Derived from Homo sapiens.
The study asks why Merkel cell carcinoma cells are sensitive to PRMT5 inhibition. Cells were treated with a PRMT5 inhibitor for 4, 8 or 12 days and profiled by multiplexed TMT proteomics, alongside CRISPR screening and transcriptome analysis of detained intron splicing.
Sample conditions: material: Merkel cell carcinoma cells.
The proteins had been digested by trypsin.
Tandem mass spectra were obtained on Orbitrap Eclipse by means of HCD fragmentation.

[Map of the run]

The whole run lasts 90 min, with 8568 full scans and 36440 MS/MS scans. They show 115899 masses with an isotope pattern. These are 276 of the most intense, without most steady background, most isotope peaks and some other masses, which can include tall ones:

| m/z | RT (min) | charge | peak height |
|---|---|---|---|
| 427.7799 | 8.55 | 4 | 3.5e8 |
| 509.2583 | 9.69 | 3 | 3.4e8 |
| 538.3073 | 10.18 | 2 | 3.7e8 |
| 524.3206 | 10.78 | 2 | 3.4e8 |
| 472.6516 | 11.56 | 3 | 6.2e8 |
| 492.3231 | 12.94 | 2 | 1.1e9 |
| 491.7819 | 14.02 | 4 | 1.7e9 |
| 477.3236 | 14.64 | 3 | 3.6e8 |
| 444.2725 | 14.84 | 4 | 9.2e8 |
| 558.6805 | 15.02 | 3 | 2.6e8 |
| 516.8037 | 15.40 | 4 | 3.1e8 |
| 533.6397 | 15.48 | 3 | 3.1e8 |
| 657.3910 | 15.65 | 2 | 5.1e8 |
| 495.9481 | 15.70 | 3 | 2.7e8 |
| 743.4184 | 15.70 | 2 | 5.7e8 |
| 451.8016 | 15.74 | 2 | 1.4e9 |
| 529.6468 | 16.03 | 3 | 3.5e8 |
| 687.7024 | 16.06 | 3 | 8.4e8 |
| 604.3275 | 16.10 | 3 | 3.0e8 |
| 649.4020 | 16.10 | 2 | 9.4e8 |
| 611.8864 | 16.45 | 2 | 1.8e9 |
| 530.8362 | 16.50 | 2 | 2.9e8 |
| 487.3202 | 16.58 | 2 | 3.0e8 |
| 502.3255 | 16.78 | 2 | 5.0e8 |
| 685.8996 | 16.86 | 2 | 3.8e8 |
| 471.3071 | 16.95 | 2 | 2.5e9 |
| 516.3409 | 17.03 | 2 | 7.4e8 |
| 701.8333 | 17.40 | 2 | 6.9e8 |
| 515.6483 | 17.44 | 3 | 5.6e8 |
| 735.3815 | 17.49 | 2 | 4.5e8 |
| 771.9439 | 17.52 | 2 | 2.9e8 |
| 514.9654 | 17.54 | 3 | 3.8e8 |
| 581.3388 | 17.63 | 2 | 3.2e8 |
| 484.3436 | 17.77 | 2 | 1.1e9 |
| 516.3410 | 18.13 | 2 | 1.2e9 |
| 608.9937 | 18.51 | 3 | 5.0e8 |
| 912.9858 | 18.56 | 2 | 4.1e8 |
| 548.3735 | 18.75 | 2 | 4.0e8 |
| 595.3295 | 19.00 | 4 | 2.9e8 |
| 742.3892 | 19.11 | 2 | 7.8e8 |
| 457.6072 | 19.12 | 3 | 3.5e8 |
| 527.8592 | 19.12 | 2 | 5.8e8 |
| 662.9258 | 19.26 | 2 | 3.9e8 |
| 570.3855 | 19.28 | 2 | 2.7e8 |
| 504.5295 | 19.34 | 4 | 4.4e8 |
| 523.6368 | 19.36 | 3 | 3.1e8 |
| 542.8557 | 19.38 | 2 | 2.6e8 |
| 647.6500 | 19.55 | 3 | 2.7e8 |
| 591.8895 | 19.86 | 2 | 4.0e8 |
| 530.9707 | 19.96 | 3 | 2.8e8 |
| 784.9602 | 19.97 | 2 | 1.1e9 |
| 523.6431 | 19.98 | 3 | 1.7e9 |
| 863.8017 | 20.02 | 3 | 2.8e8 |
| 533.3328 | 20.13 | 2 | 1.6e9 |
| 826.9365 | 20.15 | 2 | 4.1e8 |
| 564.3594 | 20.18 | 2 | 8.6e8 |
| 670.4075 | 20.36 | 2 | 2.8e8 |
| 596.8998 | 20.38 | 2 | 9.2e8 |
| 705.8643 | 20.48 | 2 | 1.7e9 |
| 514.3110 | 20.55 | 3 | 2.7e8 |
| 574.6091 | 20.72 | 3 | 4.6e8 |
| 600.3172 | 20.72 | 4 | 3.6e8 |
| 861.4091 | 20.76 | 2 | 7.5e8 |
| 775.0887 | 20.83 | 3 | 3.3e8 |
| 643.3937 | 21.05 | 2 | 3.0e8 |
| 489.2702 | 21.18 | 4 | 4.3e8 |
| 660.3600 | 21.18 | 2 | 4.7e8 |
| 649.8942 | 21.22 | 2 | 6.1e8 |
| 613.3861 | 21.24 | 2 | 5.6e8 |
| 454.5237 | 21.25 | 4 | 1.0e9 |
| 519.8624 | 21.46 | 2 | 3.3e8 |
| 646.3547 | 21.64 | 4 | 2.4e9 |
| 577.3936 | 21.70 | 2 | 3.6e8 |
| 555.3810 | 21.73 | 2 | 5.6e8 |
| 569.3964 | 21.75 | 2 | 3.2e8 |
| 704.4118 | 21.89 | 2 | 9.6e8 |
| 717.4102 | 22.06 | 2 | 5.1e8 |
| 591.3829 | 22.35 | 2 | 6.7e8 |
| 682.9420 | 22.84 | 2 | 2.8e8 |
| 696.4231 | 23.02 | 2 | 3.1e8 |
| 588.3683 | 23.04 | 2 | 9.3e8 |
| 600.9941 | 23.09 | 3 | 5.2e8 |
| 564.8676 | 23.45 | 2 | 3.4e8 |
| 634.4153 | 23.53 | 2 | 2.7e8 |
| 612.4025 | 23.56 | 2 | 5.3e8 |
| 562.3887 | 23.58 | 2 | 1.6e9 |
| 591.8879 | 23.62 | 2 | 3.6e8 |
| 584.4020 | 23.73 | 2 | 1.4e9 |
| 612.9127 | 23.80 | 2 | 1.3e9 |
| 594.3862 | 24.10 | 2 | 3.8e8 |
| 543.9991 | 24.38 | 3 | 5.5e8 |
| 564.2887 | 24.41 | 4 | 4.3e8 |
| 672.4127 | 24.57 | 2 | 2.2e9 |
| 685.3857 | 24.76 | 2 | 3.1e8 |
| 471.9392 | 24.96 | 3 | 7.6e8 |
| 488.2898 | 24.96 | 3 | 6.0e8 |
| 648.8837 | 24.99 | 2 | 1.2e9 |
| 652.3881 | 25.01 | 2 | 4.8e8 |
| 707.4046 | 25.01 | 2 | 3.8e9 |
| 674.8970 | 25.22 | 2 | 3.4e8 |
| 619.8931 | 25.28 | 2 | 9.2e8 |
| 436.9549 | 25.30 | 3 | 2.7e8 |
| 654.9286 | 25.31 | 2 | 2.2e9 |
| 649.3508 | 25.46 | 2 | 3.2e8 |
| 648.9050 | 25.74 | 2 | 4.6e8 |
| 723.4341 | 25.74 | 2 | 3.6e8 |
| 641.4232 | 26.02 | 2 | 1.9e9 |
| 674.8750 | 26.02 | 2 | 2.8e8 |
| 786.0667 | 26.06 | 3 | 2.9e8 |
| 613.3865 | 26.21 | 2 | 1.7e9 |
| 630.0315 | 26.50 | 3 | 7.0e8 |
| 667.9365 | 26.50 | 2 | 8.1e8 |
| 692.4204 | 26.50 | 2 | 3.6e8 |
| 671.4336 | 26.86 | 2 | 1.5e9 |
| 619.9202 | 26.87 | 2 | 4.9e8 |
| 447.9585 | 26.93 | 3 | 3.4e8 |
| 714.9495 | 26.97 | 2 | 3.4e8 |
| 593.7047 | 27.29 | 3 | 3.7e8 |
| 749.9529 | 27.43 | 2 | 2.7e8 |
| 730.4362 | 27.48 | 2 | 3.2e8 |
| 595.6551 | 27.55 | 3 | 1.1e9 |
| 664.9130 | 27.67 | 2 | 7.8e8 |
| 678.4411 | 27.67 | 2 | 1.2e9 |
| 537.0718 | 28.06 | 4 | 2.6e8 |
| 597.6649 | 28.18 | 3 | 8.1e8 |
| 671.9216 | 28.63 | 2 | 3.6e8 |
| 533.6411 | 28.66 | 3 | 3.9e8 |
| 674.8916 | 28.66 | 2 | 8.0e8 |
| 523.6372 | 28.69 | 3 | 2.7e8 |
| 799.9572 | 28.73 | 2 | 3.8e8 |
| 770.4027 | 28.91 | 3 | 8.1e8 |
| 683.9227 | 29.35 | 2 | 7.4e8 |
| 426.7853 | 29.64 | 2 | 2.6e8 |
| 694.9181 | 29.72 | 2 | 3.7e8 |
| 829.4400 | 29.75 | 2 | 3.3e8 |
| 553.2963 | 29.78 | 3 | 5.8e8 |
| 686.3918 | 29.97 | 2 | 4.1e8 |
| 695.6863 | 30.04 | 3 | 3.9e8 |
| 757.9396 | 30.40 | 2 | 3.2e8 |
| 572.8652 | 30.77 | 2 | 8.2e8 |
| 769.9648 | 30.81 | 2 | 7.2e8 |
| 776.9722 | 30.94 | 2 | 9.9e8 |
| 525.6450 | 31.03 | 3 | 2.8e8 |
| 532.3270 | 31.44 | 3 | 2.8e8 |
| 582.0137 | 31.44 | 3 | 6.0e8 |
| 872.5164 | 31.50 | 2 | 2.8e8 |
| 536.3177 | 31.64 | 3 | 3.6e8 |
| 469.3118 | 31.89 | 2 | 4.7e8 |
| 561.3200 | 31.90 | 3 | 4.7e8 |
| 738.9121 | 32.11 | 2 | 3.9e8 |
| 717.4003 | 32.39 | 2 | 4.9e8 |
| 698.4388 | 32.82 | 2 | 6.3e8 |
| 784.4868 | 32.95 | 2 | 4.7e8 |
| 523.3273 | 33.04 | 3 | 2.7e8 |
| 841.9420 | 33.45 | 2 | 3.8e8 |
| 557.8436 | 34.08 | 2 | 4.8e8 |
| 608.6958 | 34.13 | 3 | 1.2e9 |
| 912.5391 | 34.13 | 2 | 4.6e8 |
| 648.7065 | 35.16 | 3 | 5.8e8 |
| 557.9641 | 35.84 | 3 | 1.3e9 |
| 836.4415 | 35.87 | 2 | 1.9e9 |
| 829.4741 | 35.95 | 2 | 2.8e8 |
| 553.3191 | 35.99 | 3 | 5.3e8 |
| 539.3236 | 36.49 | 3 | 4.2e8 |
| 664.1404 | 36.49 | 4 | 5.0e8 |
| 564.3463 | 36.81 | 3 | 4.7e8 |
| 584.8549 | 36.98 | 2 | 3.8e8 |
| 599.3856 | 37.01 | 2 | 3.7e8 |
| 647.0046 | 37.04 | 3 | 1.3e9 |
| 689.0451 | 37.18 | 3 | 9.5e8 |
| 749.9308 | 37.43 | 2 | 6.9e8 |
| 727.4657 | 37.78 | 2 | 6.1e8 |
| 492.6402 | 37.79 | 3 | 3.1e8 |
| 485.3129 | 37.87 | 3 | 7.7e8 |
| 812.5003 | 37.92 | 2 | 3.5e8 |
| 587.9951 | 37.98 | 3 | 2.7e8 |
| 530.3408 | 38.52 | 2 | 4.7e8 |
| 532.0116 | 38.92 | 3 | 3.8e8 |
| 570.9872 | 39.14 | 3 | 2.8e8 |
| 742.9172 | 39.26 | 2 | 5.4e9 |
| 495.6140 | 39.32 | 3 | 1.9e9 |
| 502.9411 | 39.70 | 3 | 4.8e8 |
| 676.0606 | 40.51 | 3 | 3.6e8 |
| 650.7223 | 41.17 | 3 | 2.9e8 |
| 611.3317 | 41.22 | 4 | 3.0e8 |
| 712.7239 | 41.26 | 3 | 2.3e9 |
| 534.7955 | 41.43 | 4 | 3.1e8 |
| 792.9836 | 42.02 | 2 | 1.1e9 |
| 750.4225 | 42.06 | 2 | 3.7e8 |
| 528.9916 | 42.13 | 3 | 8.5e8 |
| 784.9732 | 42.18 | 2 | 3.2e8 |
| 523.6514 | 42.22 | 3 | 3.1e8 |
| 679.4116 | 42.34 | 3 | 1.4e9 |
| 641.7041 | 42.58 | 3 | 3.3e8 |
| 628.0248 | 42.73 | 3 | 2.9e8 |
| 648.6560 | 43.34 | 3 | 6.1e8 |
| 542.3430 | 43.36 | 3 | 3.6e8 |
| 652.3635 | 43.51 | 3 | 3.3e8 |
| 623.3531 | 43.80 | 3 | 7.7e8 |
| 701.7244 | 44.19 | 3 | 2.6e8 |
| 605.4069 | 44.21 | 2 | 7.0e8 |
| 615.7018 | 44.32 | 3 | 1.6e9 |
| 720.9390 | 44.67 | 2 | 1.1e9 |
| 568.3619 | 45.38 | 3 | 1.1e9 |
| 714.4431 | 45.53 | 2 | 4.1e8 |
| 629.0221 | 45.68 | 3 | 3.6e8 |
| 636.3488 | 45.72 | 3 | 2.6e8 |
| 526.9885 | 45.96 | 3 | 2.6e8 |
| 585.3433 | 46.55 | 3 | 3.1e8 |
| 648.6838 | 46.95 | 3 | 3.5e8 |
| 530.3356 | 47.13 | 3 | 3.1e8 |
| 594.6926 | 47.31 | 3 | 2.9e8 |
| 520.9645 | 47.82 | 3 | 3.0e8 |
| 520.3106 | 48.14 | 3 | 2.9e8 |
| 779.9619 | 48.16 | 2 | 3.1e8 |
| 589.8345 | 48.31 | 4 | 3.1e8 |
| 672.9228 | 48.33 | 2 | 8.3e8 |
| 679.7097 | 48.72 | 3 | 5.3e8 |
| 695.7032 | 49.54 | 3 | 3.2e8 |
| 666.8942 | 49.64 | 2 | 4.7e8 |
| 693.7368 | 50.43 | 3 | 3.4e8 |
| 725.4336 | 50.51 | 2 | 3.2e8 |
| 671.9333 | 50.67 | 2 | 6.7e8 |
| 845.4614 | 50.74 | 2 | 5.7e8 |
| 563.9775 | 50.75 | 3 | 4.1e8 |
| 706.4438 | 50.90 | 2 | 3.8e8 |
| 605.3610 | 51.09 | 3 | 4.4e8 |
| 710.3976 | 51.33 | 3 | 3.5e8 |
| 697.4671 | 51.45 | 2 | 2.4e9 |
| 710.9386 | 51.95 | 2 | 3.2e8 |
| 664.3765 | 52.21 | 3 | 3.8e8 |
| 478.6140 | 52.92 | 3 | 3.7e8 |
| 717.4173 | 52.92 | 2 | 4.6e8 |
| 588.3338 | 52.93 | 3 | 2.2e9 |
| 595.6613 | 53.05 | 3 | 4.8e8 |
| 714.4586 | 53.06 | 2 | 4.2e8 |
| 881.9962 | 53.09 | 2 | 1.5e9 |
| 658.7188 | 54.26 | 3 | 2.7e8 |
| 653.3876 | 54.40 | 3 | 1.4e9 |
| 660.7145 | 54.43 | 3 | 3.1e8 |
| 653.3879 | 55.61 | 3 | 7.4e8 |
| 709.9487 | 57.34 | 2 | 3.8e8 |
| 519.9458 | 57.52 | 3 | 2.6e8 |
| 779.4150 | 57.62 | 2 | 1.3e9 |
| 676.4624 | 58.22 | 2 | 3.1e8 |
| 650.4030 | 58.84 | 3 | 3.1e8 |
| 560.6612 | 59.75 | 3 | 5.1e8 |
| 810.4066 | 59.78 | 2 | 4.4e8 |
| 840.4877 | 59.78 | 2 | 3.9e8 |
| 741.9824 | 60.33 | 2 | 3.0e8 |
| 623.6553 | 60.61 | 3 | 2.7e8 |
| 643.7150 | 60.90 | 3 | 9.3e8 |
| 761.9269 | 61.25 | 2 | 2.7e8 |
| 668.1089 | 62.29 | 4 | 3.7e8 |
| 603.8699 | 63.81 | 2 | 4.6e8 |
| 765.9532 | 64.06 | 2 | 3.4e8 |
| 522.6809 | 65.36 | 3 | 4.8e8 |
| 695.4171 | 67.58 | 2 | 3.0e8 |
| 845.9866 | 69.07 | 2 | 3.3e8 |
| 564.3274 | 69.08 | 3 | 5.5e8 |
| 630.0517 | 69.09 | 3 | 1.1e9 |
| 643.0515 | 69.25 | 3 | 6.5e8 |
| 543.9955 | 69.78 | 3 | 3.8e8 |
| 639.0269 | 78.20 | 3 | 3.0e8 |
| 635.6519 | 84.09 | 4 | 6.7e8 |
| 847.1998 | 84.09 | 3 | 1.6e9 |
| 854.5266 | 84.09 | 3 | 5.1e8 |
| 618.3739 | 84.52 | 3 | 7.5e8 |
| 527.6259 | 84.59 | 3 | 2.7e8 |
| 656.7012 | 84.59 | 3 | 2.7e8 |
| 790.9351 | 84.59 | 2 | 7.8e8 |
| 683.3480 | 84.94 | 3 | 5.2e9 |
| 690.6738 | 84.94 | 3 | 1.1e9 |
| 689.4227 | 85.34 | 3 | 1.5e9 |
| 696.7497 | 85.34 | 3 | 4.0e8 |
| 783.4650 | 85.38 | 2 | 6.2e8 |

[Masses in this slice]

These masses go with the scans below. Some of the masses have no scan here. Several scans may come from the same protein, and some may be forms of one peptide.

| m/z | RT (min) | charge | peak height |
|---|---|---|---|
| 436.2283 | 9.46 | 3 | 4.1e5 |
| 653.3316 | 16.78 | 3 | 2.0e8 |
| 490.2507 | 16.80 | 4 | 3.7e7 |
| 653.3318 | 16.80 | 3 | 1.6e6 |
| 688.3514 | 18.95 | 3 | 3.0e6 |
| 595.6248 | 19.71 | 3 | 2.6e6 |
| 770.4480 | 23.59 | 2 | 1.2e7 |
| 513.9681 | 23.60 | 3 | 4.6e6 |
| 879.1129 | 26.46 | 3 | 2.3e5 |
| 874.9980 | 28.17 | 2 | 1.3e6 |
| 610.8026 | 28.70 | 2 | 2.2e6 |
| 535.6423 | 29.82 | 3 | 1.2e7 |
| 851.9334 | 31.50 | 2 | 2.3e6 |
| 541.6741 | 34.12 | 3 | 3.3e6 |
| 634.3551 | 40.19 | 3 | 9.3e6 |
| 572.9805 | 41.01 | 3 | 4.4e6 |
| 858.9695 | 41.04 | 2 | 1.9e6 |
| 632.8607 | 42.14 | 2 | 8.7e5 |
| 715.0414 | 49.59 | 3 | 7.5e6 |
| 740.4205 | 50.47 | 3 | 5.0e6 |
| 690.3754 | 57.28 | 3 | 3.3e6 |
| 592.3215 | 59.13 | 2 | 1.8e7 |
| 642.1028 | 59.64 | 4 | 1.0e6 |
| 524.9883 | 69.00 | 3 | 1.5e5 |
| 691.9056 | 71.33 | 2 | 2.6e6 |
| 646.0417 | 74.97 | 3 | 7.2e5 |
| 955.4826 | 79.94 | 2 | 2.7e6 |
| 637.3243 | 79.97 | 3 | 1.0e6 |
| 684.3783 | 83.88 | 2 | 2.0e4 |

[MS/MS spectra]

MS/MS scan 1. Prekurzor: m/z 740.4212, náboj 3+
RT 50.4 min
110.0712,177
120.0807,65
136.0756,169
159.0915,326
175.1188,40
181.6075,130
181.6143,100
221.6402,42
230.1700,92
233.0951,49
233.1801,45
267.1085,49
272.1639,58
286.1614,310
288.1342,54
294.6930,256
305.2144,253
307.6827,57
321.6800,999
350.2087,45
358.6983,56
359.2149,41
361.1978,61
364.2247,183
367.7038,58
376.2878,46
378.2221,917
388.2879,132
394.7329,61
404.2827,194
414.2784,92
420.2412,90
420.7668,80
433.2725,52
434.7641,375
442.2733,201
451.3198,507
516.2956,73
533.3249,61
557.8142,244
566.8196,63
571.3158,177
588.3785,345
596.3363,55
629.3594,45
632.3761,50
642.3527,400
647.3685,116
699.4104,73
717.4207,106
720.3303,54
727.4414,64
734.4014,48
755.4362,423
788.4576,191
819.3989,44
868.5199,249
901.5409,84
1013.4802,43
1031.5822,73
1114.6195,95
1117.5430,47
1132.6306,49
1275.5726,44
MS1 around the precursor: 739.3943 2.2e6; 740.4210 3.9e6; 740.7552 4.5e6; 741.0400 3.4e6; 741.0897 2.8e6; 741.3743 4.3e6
Candidates:
  (+304.21)-HEALLYTWLAEHK(+304.21) (confidence 99%)
Source protein: Cytoplasmic dynein 1 heavy chain 1 (DYNC1H1, Q14204)
Identified fragments: imm H (110.0712), imm Y (136.0756), imm W (159.0915), b1 2+ (221.6402), int EH (267.1085), b2 2+ (286.1614), int TW (288.1342), y2 2+ (294.6930), tag ion (305.2144), b3 2+ (321.6800), y3-H2O 2+ (350.2087), y3 2+ (359.2149), b4 2+ (378.2221), y4 2+ (394.7329), a1 (414.2784), b5 2+ (434.7641), b1 (442.2733), y1 (451.3198), b6 2+ (516.2956), b7-H2O 2+ (557.8142), b7 2+ (566.8196), b2 (571.3158), y2 (588.3785), b3 (642.3527), y3-H2O (699.4104), y3 (717.4207), a4 (727.4414), b4 (755.4362), y4 (788.4576), b5 (868.5199), y5 (901.5409), b6 (1031.5822), b7-H2O (1114.6195), b7 (1132.6306)

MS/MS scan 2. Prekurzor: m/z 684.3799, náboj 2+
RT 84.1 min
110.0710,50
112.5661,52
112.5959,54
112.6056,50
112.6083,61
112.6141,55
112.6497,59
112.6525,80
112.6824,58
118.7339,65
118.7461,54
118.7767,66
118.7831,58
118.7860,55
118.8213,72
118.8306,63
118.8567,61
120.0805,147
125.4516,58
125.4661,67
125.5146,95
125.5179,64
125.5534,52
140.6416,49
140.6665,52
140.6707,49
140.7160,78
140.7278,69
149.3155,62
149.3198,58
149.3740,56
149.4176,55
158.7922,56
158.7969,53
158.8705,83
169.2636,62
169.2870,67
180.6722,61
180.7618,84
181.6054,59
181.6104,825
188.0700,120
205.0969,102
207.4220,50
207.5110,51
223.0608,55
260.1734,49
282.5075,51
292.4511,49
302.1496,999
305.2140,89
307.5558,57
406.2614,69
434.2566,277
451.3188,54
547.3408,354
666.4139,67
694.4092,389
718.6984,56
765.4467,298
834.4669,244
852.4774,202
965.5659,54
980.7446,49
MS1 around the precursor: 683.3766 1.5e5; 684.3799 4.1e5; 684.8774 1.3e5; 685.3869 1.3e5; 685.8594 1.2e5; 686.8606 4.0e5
Candidates:
  (+304.21)-ELFASLTPW (confidence 99%)
Source protein: TBC1 domain family member 9B (TBC1D9B, Q66K14)
Identified fragments: imm F (120.0805), y1 (205.0969), y2 (302.1496), tag ion (305.2140), a1 (406.2614), b1 (434.2566), b2 (547.3408), a3 (666.4139), b3 (694.4092), b4 (765.4467), b5-H2O (834.4669), b5 (852.4774), b6 (965.5659)

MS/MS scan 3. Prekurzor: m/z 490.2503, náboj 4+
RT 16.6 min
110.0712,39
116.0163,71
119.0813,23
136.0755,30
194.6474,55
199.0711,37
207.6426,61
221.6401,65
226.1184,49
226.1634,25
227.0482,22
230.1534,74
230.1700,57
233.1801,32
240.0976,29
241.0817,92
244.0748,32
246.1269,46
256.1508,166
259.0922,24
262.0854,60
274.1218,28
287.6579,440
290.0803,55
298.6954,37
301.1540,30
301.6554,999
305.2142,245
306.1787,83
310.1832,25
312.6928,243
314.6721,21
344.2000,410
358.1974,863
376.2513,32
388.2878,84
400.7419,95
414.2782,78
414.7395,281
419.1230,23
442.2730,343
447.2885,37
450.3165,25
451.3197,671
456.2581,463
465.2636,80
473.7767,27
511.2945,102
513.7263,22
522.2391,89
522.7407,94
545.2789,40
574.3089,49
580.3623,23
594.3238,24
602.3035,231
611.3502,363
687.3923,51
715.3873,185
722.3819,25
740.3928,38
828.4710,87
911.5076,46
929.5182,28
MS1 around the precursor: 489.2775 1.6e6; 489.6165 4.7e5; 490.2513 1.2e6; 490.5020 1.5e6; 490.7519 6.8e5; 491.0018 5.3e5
Candidates:
  (+304.21)-HC(+57.02)LLTC(+57.02)EEC(+57.02)K(+304.21) (confidence 99%)
Source protein: OCIA domain-containing protein 2 (OCIAD2, Q56VL3)
Identified fragments: imm H (110.0712), b1 2+ (221.6401), y1 2+ (226.1634), int EE-H2O (241.0817), int TC(+57.02)-H2O (244.0748), int C(+57.02)L-CO (246.1269), int EE (259.0922), int TC(+57.02) (262.0854), int C(+57.02)L (274.1218), int C(+57.02)E (290.0803), b2 2+ (301.6554), tag ion (305.2142), y2 2+ (306.1787), b3 2+ (358.1974), a1 (414.2782), b4 2+ (414.7395), int C(+57.02)EE (419.1230), b1 (442.2730), y1 (451.3197), b5-H2O 2+ (456.2581), b5 2+ (465.2636), b6 2+ (545.2789), a2 (574.3089), y2-NH3 (594.3238), b2 (602.3035), y2 (611.3502), a3 (687.3923), b3 (715.3873), y3-H2O (722.3819), y3 (740.3928), b4 (828.4710), b5-H2O (911.5076), b5 (929.5182)

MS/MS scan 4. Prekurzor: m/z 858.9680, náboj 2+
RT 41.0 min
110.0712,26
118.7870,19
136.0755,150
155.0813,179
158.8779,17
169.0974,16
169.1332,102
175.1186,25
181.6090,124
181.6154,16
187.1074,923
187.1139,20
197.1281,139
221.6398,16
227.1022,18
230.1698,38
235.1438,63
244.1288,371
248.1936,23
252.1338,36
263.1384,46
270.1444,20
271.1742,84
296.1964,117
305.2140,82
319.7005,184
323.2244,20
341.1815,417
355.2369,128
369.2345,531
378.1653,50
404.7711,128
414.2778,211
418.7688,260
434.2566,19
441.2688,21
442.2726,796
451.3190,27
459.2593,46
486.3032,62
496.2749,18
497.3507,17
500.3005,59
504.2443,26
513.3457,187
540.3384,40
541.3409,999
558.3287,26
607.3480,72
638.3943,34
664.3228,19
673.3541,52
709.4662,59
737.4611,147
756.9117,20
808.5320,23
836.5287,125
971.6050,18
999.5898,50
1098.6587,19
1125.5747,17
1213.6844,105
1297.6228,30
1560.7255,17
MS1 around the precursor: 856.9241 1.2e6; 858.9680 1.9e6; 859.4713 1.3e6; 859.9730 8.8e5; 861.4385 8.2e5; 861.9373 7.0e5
Candidates:
  (+304.21)-HVPVVYVDYPGPA (confidence 99%)
Source protein: Cytoplasmic dynein 1 heavy chain 1 (DYNC1H1, Q14204)
Identified fragments: imm H (110.0712), imm Y (136.0755), int PG (155.0813), y2-H2O (169.0974), int VP-CO (169.1332), y2 (187.1074), int VP (197.1281), int VY-CO (235.1438), y3 (244.1288), int PGP (252.1338), int VY (263.1384), int VPV (296.1964), tag ion (305.2140), y4 (341.1815), int YVD (378.1653), a1 (414.2778), b1 (442.2726), int PVVY (459.2593), b6 2+ (500.3005), y5 (504.2443), a2 (513.3457), b2 (541.3409), int PVVYV (558.3287), b8 2+ (607.3480), b3 (638.3943), int PVVYVD (673.3541), a4 (709.4662), b4 (737.4611), b11-H2O 2+ (756.9117), a5 (808.5320), b5 (836.5287), b6 (999.5898), b7 (1098.6587), b8 (1213.6844)

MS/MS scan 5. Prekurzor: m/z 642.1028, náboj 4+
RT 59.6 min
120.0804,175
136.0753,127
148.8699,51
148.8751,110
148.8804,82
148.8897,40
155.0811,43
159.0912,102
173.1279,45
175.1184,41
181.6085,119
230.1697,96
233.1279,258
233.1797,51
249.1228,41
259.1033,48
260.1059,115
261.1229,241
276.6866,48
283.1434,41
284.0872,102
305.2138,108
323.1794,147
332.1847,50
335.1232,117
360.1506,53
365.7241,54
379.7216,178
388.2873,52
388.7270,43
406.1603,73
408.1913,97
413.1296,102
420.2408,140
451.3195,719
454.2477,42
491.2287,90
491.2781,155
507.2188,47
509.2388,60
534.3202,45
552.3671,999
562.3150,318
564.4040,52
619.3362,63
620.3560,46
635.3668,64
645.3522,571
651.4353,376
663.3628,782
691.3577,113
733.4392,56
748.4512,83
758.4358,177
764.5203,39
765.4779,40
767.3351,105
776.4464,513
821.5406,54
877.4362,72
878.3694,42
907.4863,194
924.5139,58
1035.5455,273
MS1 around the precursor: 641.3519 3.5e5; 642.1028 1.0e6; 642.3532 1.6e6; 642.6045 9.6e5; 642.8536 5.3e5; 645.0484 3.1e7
Candidates:
  (+304.21)-DAATIMQPYFTSNGLVTK(+304.21) (confidence 99%)
Source protein: Cytoplasmic dynein 1 heavy chain 1 (DYNC1H1, Q14204)
Identified fragments: imm F (120.0804), imm Y (136.0753), int PY-CO (233.1279), int FT (249.1228), int SNG (259.1033), int MQ (260.1059), int PY (261.1229), y2 2+ (276.6866), tag ion (305.2138), int TSNG (360.1506), int PYF (408.1913), b1 (420.2408), y1 (451.3195), b2 (491.2781), int PYFT (509.2388), a3 (534.3202), y2 (552.3671), b3 (562.3150), a4 (635.3668), b4-H2O (645.3522), y3 (651.4353), b4 (663.3628), a5 (748.4512), b5-H2O (758.4358), y4 (764.5203), b5 (776.4464), y5 (821.5406), b6 (907.4863), b7 (1035.5455)

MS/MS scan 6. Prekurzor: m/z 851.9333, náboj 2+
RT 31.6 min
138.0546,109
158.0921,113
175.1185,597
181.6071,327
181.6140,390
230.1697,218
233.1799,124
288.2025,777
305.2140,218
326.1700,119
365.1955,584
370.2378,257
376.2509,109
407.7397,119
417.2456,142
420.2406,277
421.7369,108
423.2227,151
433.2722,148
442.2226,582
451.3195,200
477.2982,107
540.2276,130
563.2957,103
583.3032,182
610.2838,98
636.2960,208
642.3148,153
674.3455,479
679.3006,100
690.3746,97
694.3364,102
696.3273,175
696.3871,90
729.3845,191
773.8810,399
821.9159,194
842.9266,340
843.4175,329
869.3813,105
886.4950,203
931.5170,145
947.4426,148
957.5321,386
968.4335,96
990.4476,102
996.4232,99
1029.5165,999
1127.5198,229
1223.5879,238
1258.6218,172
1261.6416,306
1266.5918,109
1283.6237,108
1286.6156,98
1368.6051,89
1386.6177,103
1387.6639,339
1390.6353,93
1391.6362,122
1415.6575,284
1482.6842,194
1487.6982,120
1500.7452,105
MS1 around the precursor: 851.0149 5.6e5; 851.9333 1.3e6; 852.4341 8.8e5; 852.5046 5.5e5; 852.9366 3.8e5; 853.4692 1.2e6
Candidates: not identified

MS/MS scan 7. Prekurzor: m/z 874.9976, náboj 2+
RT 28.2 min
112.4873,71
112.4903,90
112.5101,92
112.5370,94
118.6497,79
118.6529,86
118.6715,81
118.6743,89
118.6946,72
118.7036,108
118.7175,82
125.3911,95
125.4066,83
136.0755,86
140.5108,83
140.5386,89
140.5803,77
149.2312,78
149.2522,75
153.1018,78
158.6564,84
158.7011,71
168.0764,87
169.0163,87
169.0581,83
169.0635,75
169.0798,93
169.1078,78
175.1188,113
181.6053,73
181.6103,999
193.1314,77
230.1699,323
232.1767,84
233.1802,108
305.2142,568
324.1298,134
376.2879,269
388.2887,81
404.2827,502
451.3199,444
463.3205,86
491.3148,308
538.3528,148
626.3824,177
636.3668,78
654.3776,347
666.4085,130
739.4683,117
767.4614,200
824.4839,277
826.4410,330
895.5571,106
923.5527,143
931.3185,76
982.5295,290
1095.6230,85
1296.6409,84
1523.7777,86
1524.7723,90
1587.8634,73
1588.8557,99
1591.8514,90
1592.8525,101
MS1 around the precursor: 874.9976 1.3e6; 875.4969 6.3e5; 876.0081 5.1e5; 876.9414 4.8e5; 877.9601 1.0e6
Candidates:
  (+304.21)-VSYIGVC(+57.02)QSK(+304.21) (confidence 99%)
Source protein: OCIA domain-containing protein 2 (OCIAD2, Q56VL3)
Identified fragments: imm Y (136.0755), tag ion (305.2142), a1 (376.2879), b1 (404.2827), y1 (451.3199), a2 (463.3205), b2 (491.3148), y2 (538.3528), a3 (626.3824), b3-H2O (636.3668), b3 (654.3776), y3 (666.4085), a4 (739.4683), b4 (767.4614), b5 (824.4839), y4 (826.4410), a6 (895.5571), b6 (923.5527), y6 (982.5295), y7 (1095.6230)

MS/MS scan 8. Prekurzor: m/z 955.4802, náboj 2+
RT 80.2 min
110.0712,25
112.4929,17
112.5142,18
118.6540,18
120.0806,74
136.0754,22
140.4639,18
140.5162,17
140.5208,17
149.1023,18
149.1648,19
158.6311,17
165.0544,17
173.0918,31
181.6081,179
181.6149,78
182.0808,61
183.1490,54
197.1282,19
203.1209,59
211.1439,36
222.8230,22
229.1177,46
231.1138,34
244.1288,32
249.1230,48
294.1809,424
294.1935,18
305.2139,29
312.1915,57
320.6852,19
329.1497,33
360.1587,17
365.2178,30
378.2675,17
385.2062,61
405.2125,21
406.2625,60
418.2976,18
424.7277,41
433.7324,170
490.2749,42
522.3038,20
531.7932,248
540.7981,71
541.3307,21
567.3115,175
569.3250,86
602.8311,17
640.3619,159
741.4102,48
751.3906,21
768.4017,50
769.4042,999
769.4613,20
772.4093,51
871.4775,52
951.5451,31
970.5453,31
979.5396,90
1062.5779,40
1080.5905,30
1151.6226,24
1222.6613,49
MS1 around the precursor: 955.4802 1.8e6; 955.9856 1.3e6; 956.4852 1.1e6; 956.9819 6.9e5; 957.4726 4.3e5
Candidates:
  (+304.21)-TYAEPLTAAMVEFY (confidence 99%)
Source protein: Cytoplasmic dynein 1 heavy chain 1 (DYNC1H1, Q14204)
Identified fragments: imm F (120.0806), imm Y (136.0754), int TA (173.0918), y1 (182.0808), int PL-CO (183.1490), int MV-CO (203.1209), int PL (211.1439), int VE (229.1177), int MV (231.1138), int TAA (244.1288), int PLT-H2O (294.1809), tag ion (305.2139), int PLT (312.1915), y2 (329.1497), int MVE (360.1587), a1 (378.2675), b1 (406.2625), a2 (541.3307), b2 (569.3250), b3 (640.3619), a4 (741.4102), b4-H2O (751.3906), b4 (769.4042), a6 (951.5451), b6 (979.5396), b7-H2O (1062.5779), b7 (1080.5905), b8 (1151.6226), b9 (1222.6613)

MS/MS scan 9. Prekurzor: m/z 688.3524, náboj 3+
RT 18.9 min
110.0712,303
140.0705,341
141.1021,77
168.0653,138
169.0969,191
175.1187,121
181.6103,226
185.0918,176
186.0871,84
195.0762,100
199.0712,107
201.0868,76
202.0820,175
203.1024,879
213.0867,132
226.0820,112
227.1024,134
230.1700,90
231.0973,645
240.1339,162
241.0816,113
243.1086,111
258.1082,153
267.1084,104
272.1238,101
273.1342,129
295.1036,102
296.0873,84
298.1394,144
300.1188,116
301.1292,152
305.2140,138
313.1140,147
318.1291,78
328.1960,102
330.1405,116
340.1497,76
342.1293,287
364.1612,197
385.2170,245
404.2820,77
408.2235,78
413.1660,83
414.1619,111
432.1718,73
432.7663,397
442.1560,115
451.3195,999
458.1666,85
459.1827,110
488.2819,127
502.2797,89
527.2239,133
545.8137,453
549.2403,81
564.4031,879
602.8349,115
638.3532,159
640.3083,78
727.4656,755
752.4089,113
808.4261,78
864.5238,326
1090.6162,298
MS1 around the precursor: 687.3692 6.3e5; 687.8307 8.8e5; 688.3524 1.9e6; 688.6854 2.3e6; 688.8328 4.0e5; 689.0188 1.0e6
Candidates:
  TESNQEVANPEHYIK(+304.21) (confidence 99%)
Source protein: Eukaryotic translation initiation factor 4E (EIF4E, P06730)
Identified fragments: imm H (110.0712), int AN (186.0871), int SN (202.0820), a2 (203.1024), b2-H2O (213.0867), int PE (227.1024), b2 (231.0973), int NQ (243.1086), int QE (258.1082), int EH (267.1084), int HY-CO (273.1342), b3-H2O (300.1188), int HY (301.1292), tag ion (305.2140), b3 (318.1291), int SNQ (330.1405), int PEH (364.1612), b4-H2O (414.1619), b4 (432.1718), y4 2+ (432.7663), y1 (451.3195), int ESNQ (459.1827), y5-H2O 2+ (488.2819), int PEHY (527.2239), y6 2+ (545.8137), y2 (564.4031), y7 2+ (602.8349), y8 2+ (638.3532), int PEHYI (640.3083), y3 (727.4656), y10 2+ (752.4089), y4 (864.5238), y6 (1090.6162)

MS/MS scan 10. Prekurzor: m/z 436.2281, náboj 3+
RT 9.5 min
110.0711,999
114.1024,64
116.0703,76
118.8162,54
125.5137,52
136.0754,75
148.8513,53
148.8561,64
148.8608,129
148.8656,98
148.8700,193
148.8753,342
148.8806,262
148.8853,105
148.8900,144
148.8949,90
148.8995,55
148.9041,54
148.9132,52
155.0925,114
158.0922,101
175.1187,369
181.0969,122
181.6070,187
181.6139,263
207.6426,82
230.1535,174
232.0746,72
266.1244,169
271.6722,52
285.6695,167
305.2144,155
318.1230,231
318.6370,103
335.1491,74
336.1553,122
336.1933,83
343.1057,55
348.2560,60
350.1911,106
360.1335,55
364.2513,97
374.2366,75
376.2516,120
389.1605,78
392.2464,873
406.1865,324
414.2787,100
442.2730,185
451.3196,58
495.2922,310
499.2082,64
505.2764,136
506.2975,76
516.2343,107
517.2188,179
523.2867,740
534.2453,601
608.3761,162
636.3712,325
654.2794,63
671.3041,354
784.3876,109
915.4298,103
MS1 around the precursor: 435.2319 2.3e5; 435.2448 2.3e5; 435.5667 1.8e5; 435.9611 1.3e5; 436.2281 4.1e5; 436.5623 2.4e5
Candidates:
  (+304.21)-SMLHQAC(+57.02)R (confidence 99%)
Source protein: Cytoplasmic dynein 1 heavy chain 1 (DYNC1H1, Q14204)
Identified fragments: imm H (110.0711), y1-NH3 (158.0922), y1 (175.1187), int AC(+57.02) (232.0746), int HQ (266.1244), tag ion (305.2144), y2-NH3 (318.1230), y2 (335.1491), y5 2+ (336.1553), int QAC(+57.02) (360.1335), a1 (364.2513), y3-NH3 (389.1605), b1 (392.2464), y3 (406.1865), a2 (495.2922), b2-H2O (505.2764), y4-H2O (516.2343), y4-NH3 (517.2188), b2 (523.2867), y4 (534.2453), a3 (608.3761), b3 (636.3712), y5-NH3 (654.2794), y5 (671.3041), y6 (784.3876), y7 (915.4298)

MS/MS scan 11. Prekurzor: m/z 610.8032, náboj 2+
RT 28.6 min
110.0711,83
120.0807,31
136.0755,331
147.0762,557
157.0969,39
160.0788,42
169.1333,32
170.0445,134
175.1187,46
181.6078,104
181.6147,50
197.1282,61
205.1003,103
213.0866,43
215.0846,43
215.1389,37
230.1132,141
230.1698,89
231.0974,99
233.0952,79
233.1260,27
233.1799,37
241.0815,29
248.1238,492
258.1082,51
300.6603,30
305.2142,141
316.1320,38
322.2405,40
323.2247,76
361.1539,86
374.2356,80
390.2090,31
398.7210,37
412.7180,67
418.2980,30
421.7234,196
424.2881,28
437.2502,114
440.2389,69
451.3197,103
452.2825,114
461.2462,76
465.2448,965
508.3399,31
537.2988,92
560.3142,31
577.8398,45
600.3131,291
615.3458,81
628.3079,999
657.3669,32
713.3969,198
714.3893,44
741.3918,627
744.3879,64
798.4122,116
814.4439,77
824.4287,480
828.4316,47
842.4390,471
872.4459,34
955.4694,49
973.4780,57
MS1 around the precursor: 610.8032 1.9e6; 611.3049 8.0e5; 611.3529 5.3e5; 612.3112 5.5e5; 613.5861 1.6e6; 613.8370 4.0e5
Candidates:
  (+304.21)-C(+57.02)YLTMTQ (confidence 99%)
Source protein: Cytoplasmic dynein 1 heavy chain 1 (DYNC1H1, Q14204)
Identified fragments: imm Y (136.0755), y1 (147.0762), int LT-H2O (197.1282), int TM-CO (205.1003), int TM-H2O (215.0846), int LT (215.1389), y2-H2O (230.1132), y2-NH3 (231.0974), int TM (233.0952), y2 (248.1238), tag ion (305.2142), y3-H2O (361.1539), a1 (437.2502), b1 (465.2448), a2 (600.3131), b2 (628.3079), a3 (713.3969), b3 (741.3918), a4 (814.4439), b4-H2O (824.4287), b4 (842.4390), b5-H2O (955.4694), b5 (973.4780)

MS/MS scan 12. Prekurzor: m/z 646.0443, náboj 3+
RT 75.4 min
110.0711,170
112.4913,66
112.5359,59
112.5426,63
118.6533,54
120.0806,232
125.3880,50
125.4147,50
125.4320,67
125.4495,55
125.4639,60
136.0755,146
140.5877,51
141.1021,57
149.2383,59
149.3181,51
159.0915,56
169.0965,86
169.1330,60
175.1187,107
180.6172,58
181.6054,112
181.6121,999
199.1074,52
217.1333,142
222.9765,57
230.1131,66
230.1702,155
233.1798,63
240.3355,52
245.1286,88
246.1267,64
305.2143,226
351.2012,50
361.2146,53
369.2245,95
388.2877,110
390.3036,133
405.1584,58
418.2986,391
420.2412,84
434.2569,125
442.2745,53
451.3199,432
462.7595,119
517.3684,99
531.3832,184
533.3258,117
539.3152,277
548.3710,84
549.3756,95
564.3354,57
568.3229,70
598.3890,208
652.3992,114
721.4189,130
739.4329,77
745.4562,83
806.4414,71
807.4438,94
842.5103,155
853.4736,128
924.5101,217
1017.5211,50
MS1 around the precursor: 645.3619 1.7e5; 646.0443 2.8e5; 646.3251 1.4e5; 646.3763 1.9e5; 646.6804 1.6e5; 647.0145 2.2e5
Candidates:
  (+304.21)-SFISNAVAPFFK(+304.21) (confidence 99%)
Source protein: Cytoplasmic dynein 1 heavy chain 1 (DYNC1H1, Q14204)
Identified fragments: imm F (120.0806), tag ion (305.2143), y1 (451.3199), b2 (539.3152), y2 (598.3890), b3 (652.3992), b4-H2O (721.4189), b4 (739.4329), y3 (745.4562), y4 (842.5103), b5 (853.4736), b6 (924.5101)

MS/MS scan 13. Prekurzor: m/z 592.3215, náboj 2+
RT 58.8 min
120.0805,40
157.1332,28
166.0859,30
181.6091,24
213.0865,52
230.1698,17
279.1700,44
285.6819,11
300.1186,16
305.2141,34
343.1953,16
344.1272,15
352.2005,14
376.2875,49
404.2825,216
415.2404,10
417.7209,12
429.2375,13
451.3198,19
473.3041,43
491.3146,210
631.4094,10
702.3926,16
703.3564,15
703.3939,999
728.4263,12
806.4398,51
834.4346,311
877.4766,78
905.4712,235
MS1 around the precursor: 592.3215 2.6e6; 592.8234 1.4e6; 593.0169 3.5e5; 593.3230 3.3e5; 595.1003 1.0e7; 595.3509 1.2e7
Candidates:
  (+304.21)-VSPDMAIF (confidence 99%)
Source protein: Cytoplasmic dynein 1 heavy chain 1 (DYNC1H1, Q14204)
Identified fragments: imm F (120.0805), y1 (166.0859), int PD (213.0865), y2 (279.1700), int SPD (300.1186), tag ion (305.2141), int PDM (344.1272), a1 (376.2875), b1 (404.2825), b2-H2O (473.3041), b2 (491.3146), b4 (703.3939), a5 (806.4398), b5 (834.4346), a6 (877.4766), b6 (905.4712)

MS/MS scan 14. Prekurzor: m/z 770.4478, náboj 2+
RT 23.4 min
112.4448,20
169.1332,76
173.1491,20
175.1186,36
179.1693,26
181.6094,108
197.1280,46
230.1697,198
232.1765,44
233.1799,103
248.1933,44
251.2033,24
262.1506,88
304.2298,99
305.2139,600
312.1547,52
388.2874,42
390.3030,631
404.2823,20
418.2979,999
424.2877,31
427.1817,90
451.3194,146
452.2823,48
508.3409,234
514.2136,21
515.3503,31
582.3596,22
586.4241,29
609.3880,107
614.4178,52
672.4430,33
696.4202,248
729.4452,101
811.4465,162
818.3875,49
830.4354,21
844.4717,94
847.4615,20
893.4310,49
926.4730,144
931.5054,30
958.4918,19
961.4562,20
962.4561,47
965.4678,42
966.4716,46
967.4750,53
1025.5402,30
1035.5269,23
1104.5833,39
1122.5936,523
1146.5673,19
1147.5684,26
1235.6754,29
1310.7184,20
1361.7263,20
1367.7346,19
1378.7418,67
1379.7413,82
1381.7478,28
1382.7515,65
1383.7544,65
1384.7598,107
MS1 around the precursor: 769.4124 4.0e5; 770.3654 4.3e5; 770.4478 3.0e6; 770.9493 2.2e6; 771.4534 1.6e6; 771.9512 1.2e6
Candidates:
  (+304.21)-LPVDDSTGK(+304.21) (confidence 99%)
Source protein: Kanadaptin (SLC4A1AP, Q9BWU0)
Identified fragments: int PV-CO (169.1332), int PV (197.1280), tag ion (305.2139), int PVD (312.1547), a1 (390.3030), b1 (418.2979), int PVDD (427.1817), y1 (451.3194), y2 (508.3409), int PVDDS (514.2136), b2 (515.3503), a3 (586.4241), y3 (609.3880), b3 (614.4178), y4 (696.4202), b4 (729.4452), y5 (811.4465), b5 (844.4717), y6 (926.4730), b6 (931.5054), y7 (1025.5402), y8-H2O (1104.5833), y8 (1122.5936)

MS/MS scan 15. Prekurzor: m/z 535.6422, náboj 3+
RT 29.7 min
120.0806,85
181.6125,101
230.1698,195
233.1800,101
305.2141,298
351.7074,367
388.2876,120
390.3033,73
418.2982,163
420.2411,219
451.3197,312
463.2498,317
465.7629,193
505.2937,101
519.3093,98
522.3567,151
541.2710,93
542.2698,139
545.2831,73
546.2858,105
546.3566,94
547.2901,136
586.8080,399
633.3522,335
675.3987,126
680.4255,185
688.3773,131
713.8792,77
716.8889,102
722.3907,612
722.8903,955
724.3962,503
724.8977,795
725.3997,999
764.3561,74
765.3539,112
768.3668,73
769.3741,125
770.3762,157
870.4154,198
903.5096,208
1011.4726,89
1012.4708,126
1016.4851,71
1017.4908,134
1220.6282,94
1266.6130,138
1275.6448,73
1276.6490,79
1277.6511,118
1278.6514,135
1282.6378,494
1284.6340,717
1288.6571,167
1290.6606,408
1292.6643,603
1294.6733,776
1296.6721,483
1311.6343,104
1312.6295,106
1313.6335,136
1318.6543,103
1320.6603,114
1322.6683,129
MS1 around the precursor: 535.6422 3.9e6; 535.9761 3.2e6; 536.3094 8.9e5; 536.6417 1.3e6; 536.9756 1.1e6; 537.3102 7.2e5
Candidates:
  (+304.21)-LQELDAASK(+304.21) + a sodium ion in place of a proton (+21.982 Da) (site open) (confidence 40%)
Source protein: Clathrin light chain B (CLTB, P09497), if the peptide is right
Identified fragments: tag ion (305.2141), a1 (390.3033), b1 (418.2982), y1 (451.3197), y6 2+ (465.7629), b2 (546.3566), b3 (675.3987), y4 (680.4255)

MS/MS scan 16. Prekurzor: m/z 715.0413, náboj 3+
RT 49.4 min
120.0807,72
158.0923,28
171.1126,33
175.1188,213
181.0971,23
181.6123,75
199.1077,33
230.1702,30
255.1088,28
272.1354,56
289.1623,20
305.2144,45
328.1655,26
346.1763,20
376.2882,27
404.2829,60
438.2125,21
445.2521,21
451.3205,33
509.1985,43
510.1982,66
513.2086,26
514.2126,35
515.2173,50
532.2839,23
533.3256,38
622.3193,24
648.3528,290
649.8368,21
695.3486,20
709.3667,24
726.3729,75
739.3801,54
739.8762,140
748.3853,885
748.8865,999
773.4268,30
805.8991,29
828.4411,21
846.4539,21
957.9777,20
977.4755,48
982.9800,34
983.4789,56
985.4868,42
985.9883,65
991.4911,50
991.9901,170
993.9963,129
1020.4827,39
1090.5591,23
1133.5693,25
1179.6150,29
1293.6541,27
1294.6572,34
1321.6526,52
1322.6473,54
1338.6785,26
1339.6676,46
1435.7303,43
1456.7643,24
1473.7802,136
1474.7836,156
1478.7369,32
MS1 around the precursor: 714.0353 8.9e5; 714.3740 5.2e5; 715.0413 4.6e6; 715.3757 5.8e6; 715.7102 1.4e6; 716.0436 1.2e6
Candidates: unidentified

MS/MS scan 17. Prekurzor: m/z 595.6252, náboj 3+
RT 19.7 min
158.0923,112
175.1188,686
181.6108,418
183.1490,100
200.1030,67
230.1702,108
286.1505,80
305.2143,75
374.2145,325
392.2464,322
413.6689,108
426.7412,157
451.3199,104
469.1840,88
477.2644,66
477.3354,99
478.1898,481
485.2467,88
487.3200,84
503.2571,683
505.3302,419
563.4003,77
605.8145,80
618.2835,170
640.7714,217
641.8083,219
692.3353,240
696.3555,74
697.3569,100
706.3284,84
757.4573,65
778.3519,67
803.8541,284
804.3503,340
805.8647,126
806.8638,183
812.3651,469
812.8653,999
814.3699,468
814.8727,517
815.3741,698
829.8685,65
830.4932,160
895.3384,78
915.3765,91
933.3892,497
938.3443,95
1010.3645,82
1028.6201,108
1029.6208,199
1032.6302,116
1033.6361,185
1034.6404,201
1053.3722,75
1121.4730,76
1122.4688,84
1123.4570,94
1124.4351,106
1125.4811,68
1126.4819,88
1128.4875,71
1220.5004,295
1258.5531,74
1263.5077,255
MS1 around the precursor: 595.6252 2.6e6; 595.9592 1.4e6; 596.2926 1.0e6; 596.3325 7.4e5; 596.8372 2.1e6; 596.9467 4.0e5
Candidates:
  (+304.21)-SIPLDEGEDEAQR, carrying a sodium ion in place of a proton (+21.982 Da) at an undetermined site (confidence 90%)
Source protein: Cytoplasmic dynein 1 heavy chain 1 (DYNC1H1, Q14204)
Identified fragments: y1-NH3 (158.0923), y1 (175.1188), y2-NH3 (286.1505), tag ion (305.2143), y3 (374.2145), b1 (392.2464), a2 (477.3354), y4-H2O (485.2467), b2-H2O (487.3200), y4 (503.2571), b2 (505.3302), y5 (618.2835), y11 2+ (640.7714), y7 (804.3503), y8-H2O (915.3765), y8 (933.3892), y9-NH3 (1053.3722), y11-NH3 (1263.5077)

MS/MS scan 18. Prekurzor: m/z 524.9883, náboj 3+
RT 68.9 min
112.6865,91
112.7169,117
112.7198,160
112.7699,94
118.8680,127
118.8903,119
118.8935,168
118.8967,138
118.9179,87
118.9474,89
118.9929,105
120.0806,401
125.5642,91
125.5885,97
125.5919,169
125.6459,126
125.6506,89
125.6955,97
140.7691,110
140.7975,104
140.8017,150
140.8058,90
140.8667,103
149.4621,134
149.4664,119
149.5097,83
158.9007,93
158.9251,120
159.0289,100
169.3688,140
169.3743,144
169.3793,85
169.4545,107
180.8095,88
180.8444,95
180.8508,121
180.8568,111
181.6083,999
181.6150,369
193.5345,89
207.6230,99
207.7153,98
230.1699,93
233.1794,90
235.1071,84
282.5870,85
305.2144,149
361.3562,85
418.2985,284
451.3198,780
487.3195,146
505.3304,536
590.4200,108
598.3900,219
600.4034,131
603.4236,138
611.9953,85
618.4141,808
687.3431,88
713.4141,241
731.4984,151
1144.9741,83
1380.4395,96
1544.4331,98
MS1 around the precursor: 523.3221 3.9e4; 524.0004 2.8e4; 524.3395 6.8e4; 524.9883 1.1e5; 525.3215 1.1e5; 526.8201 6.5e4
Candidates:
  (+304.21)-LSLLEDFK(+304.21) (confidence 99%)
Source protein: Centrosomal protein of 128 kDa (CEP128, Q6ZU80)
Identified fragments: imm F (120.0806), tag ion (305.2144), b1 (418.2985), y1 (451.3198), b2-H2O (487.3195), b2 (505.3304), a3 (590.4200), y2 (598.3900), b3-H2O (600.4034), b3 (618.4141), y3 (713.4141), b4 (731.4984)

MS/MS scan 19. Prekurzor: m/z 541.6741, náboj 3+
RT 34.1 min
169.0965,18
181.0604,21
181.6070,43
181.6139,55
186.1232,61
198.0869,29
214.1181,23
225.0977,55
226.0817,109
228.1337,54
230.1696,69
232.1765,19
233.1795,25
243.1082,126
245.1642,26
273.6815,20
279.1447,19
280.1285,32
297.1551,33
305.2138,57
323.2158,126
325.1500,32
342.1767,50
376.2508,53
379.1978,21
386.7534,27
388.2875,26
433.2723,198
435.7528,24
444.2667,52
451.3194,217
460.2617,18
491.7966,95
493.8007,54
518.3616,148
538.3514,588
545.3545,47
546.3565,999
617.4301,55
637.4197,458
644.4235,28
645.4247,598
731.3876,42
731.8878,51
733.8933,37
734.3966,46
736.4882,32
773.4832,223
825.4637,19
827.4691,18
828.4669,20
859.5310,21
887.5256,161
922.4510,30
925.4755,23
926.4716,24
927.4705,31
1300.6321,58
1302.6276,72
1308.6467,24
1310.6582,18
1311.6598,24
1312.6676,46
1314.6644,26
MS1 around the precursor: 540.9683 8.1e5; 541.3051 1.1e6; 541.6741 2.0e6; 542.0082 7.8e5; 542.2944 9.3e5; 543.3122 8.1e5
Candidates:
  (+304.21)-AGLVQNVVSK(+304.21) (confidence 99%)
Source protein: Solute carrier family 22 member 23 (SLC22A23, A1A5C7)
Identified fragments: int NV-CO (186.1232), int NV (214.1181), int VQ (228.1337), int QN (243.1082), tag ion (305.2138), int VQN (342.1767), b1 (376.2508), b2 (433.2723), y1 (451.3194), a3 (518.3616), y2 (538.3514), b3 (546.3565), a4 (617.4301), y3 (637.4197), b4 (645.4247), y4 (736.4882), b5 (773.4832), a6 (859.5310), b6 (887.5256)

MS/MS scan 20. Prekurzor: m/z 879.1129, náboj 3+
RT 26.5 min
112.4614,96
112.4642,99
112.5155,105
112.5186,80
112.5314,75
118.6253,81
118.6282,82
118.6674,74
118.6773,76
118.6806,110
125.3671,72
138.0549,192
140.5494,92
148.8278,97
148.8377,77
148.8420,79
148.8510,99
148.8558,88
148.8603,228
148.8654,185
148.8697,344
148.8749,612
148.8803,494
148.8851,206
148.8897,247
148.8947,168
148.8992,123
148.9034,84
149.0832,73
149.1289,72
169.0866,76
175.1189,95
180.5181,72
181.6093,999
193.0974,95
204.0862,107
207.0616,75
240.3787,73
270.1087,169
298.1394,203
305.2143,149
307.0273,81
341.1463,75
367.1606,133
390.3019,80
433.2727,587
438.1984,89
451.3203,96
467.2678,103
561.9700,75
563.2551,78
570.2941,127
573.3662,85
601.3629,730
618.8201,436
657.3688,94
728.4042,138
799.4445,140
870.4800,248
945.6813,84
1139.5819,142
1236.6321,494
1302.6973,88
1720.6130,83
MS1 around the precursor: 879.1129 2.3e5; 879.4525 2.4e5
Candidates:
  (+304.21)-QPAPAEEN(+0.98)GSLPPGDAAASAPLGGR (confidence 90%)
Source protein: Solute carrier family 22 member 23 (SLC22A23, A1A5C7)
Identified fragments: y1 (175.1189), int PGD (270.1087), int PAE (298.1394), tag ion (305.2143), int PGDA (341.1463), int PPGD (367.1606), b1 (433.2727), int PPGDA (438.1984), y13 2+ (570.2941), a3 (573.3662), b3 (601.3629), y14 2+ (618.8201), y7 (657.3688), y8 (728.4042), y9 (799.4445), y10 (870.4800), y13 (1139.5819), y14 (1236.6321)

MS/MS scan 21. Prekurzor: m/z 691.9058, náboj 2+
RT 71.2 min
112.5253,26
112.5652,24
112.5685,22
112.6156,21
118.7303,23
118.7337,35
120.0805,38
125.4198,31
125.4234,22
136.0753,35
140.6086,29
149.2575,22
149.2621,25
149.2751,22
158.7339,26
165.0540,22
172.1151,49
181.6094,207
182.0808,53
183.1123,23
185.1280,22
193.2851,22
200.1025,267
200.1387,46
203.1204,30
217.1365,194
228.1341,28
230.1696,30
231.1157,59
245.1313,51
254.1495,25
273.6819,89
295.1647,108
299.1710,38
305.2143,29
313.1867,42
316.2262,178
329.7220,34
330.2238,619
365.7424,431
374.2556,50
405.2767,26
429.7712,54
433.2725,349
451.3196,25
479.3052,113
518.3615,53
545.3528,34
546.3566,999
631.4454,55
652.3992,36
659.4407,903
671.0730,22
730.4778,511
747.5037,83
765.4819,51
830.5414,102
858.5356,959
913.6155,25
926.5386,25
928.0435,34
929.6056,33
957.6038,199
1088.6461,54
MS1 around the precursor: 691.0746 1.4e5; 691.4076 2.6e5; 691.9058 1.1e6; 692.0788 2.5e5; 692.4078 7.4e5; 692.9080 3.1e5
Candidates:
  (+304.21)-QLIAQVMLY (confidence 99%)
Source protein: Cytoplasmic dynein 1 heavy chain 1 (DYNC1H1, Q14204)
Identified fragments: imm Y (136.0753), y1 (182.0808), int IA (185.1280), int AQ (200.1025), int QV-CO (200.1387), int VM-CO (203.1204), int ML-CO (217.1365), int QV (228.1341), int VM (231.1157), int ML (245.1313), y2 (295.1647), int AQV (299.1710), tag ion (305.2143), int IAQ (313.1867), a1 (405.2767), b1 (433.2725), a2 (518.3615), b2 (546.3566), a3 (631.4454), b3 (659.4407), b4 (730.4778), a5 (830.5414), b5 (858.5356), a6 (929.6056), b6 (957.6038), b7 (1088.6461)

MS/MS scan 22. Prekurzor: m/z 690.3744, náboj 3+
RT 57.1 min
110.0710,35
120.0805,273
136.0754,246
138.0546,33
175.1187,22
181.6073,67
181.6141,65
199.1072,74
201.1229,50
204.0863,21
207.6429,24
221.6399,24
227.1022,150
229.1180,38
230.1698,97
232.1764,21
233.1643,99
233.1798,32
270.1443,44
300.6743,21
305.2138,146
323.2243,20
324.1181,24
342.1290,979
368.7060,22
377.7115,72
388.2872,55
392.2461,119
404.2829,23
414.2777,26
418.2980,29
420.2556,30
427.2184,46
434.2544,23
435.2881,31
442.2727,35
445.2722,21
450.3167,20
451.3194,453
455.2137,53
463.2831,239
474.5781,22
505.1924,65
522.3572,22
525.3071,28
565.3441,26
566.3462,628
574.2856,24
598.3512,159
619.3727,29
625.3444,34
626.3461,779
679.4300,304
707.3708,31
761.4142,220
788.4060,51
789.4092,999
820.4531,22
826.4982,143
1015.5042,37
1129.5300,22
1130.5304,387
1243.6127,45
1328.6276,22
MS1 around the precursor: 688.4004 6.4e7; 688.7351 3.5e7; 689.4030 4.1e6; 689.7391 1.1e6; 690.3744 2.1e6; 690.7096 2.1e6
Candidates:
  (+304.21)-SAYYPEDLFIDK(+304.21) (confidence 99%)
Source protein: Glypican-3 (GPC3, P51654)
Identified fragments: imm F (120.0805), imm Y (136.0754), int PE-CO (199.1072), int DL-CO (201.1229), int PE (227.1022), int DL (229.1180), tag ion (305.2138), int PED-H2O (324.1181), int PED (342.1290), b1 (392.2461), a2 (435.2881), b2-H2O (445.2722), y1 (451.3194), int PEDL (455.2137), b2 (463.2831), int YPED (505.1924), y2 (566.3462), a3 (598.3512), b3 (626.3461), y3 (679.4300), a4 (761.4142), b4 (789.4092), y4 (826.4982), b6 (1015.5042), b7 (1130.5304), b8 (1243.6127)

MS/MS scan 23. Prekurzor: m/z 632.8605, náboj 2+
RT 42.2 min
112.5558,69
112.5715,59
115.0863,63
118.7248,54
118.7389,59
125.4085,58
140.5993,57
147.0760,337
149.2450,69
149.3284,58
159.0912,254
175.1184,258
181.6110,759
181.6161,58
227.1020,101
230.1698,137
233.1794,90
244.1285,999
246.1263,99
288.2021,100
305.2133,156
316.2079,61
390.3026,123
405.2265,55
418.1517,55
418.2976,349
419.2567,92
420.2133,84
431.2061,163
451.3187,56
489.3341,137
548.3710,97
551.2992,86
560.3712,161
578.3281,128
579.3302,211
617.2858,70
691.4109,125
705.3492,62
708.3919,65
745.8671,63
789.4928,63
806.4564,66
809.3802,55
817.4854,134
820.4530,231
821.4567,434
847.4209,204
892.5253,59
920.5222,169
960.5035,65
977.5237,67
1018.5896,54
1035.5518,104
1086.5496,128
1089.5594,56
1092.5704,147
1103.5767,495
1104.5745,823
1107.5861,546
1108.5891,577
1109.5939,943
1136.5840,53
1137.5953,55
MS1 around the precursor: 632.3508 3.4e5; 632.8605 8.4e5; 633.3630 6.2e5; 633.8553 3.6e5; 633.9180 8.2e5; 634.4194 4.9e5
Candidates:
  (+304.21)-LAAAWC(+57.02)LR (confidence 99%)
Source protein: HEAT repeat-containing protein 5B (HEATR5B, Q9P2D3)
Identified fragments: imm W (159.0912), y1 (175.1184), y2 (288.2021), tag ion (305.2133), a1 (390.3026), b1 (418.2976), y3-NH3 (431.2061), b2 (489.3341), b3 (560.3712), y4-NH3 (617.2858), y5 (705.3492), a5 (789.4928), b5 (817.4854), y7 (847.4209), b6 (977.5237)

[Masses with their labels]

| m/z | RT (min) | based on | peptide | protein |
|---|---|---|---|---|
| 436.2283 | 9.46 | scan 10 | (+304.21)-SMLHQAC(+57.02)R | DYNC1H1 |
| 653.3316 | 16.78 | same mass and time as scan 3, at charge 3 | (+304.21)-HC(+57.02)LLTC(+57.02)EEC(+57.02)K(+304.21) | OCIAD2 |
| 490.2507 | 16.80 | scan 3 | (+304.21)-HC(+57.02)LLTC(+57.02)EEC(+57.02)K(+304.21) | OCIAD2 |
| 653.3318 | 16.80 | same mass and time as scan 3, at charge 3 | (+304.21)-HC(+57.02)LLTC(+57.02)EEC(+57.02)K(+304.21) | OCIAD2 |
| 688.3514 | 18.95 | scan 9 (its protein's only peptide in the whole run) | TESNQEVANPEHYIK(+304.21) | EIF4E (rests on one peptide) |
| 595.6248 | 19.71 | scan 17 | (+304.21)-SIPLDEGEDEAQR, carrying a sodium ion in place of a proton (+21.982 Da) at an undetermined site | DYNC1H1 |
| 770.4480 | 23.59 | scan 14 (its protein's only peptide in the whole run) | (+304.21)-LPVDDSTGK(+304.21) | SLC4A1AP (rests on one peptide) |
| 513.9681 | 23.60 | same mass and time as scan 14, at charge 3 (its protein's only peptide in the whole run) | (+304.21)-LPVDDSTGK(+304.21) | SLC4A1AP (rests on one peptide) |
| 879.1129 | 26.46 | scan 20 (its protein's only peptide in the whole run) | (+304.21)-QPAPAEEN(+0.98)GSLPPGDAAASAPLGGR | SLC22A23 (rests on one peptide) |
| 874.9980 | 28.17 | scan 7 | (+304.21)-VSYIGVC(+57.02)QSK(+304.21) | OCIAD2 |
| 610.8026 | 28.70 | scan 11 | (+304.21)-C(+57.02)YLTMTQ | DYNC1H1 |
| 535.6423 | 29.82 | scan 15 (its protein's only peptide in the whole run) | (+304.21)-LQELDAASK(+304.21) and a sodium ion in place of a proton (+21.982 Da), position not fixed by the fragments (only a guess) | CLTB, if the peptide is right (rests on one peptide) |
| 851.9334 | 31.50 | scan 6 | no label | - |
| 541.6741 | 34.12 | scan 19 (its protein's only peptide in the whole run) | (+304.21)-AGLVQNVVSK(+304.21) | SLC22A23 (rests on one peptide) |
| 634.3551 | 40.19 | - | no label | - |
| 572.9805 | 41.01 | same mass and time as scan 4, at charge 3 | (+304.21)-HVPVVYVDYPGPA | DYNC1H1 |
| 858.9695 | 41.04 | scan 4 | (+304.21)-HVPVVYVDYPGPA | DYNC1H1 |
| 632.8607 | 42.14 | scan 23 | (+304.21)-LAAAWC(+57.02)LR | HEATR5B |
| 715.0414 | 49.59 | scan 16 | no label | - |
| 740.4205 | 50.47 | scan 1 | (+304.21)-HEALLYTWLAEHK(+304.21) | DYNC1H1 |
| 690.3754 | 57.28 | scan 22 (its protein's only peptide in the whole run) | (+304.21)-SAYYPEDLFIDK(+304.21) | GPC3 (rests on one peptide) |
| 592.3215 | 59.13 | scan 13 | (+304.21)-VSPDMAIF | DYNC1H1 |
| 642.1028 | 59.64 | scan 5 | (+304.21)-DAATIMQPYFTSNGLVTK(+304.21) | DYNC1H1 |
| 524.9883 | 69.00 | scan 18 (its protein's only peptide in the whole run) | (+304.21)-LSLLEDFK(+304.21) | CEP128 (rests on one peptide) |
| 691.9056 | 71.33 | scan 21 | (+304.21)-QLIAQVMLY | DYNC1H1 |
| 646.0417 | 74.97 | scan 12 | (+304.21)-SFISNAVAPFFK(+304.21) | DYNC1H1 |
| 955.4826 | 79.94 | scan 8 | (+304.21)-TYAEPLTAAMVEFY | DYNC1H1 |
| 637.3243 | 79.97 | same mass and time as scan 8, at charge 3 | (+304.21)-TYAEPLTAAMVEFY | DYNC1H1 |
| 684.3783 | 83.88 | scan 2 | (+304.21)-ELFASLTPW | TBC1D9B |

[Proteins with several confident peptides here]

- Scans 1, 4, 5, 8, 10, 11, 12, 13, 17 and 21: 10 peptides of Cytoplasmic dynein 1 heavy chain 1 (DYNC1H1, Q14204). These scans cover residues 151-162, 1888-1894, 2008-2015, 2047-2055, 2384-2396, 2418-2435, 2460-2467, 2577-2589, 2730-2742 and 2764-2777 of its 4646 residues.
- Scans 3 and 7: 2 peptides of OCIA domain-containing protein 2 (OCIAD2, Q56VL3). These scans cover residues 100-109 and 129-138 of its 154 residues.
- Scans 19 and 20: 2 peptides of Solute carrier family 22 member 23 (SLC22A23, A1A5C7). These scans cover residues 17-41 and 209-218 of its 686 residues.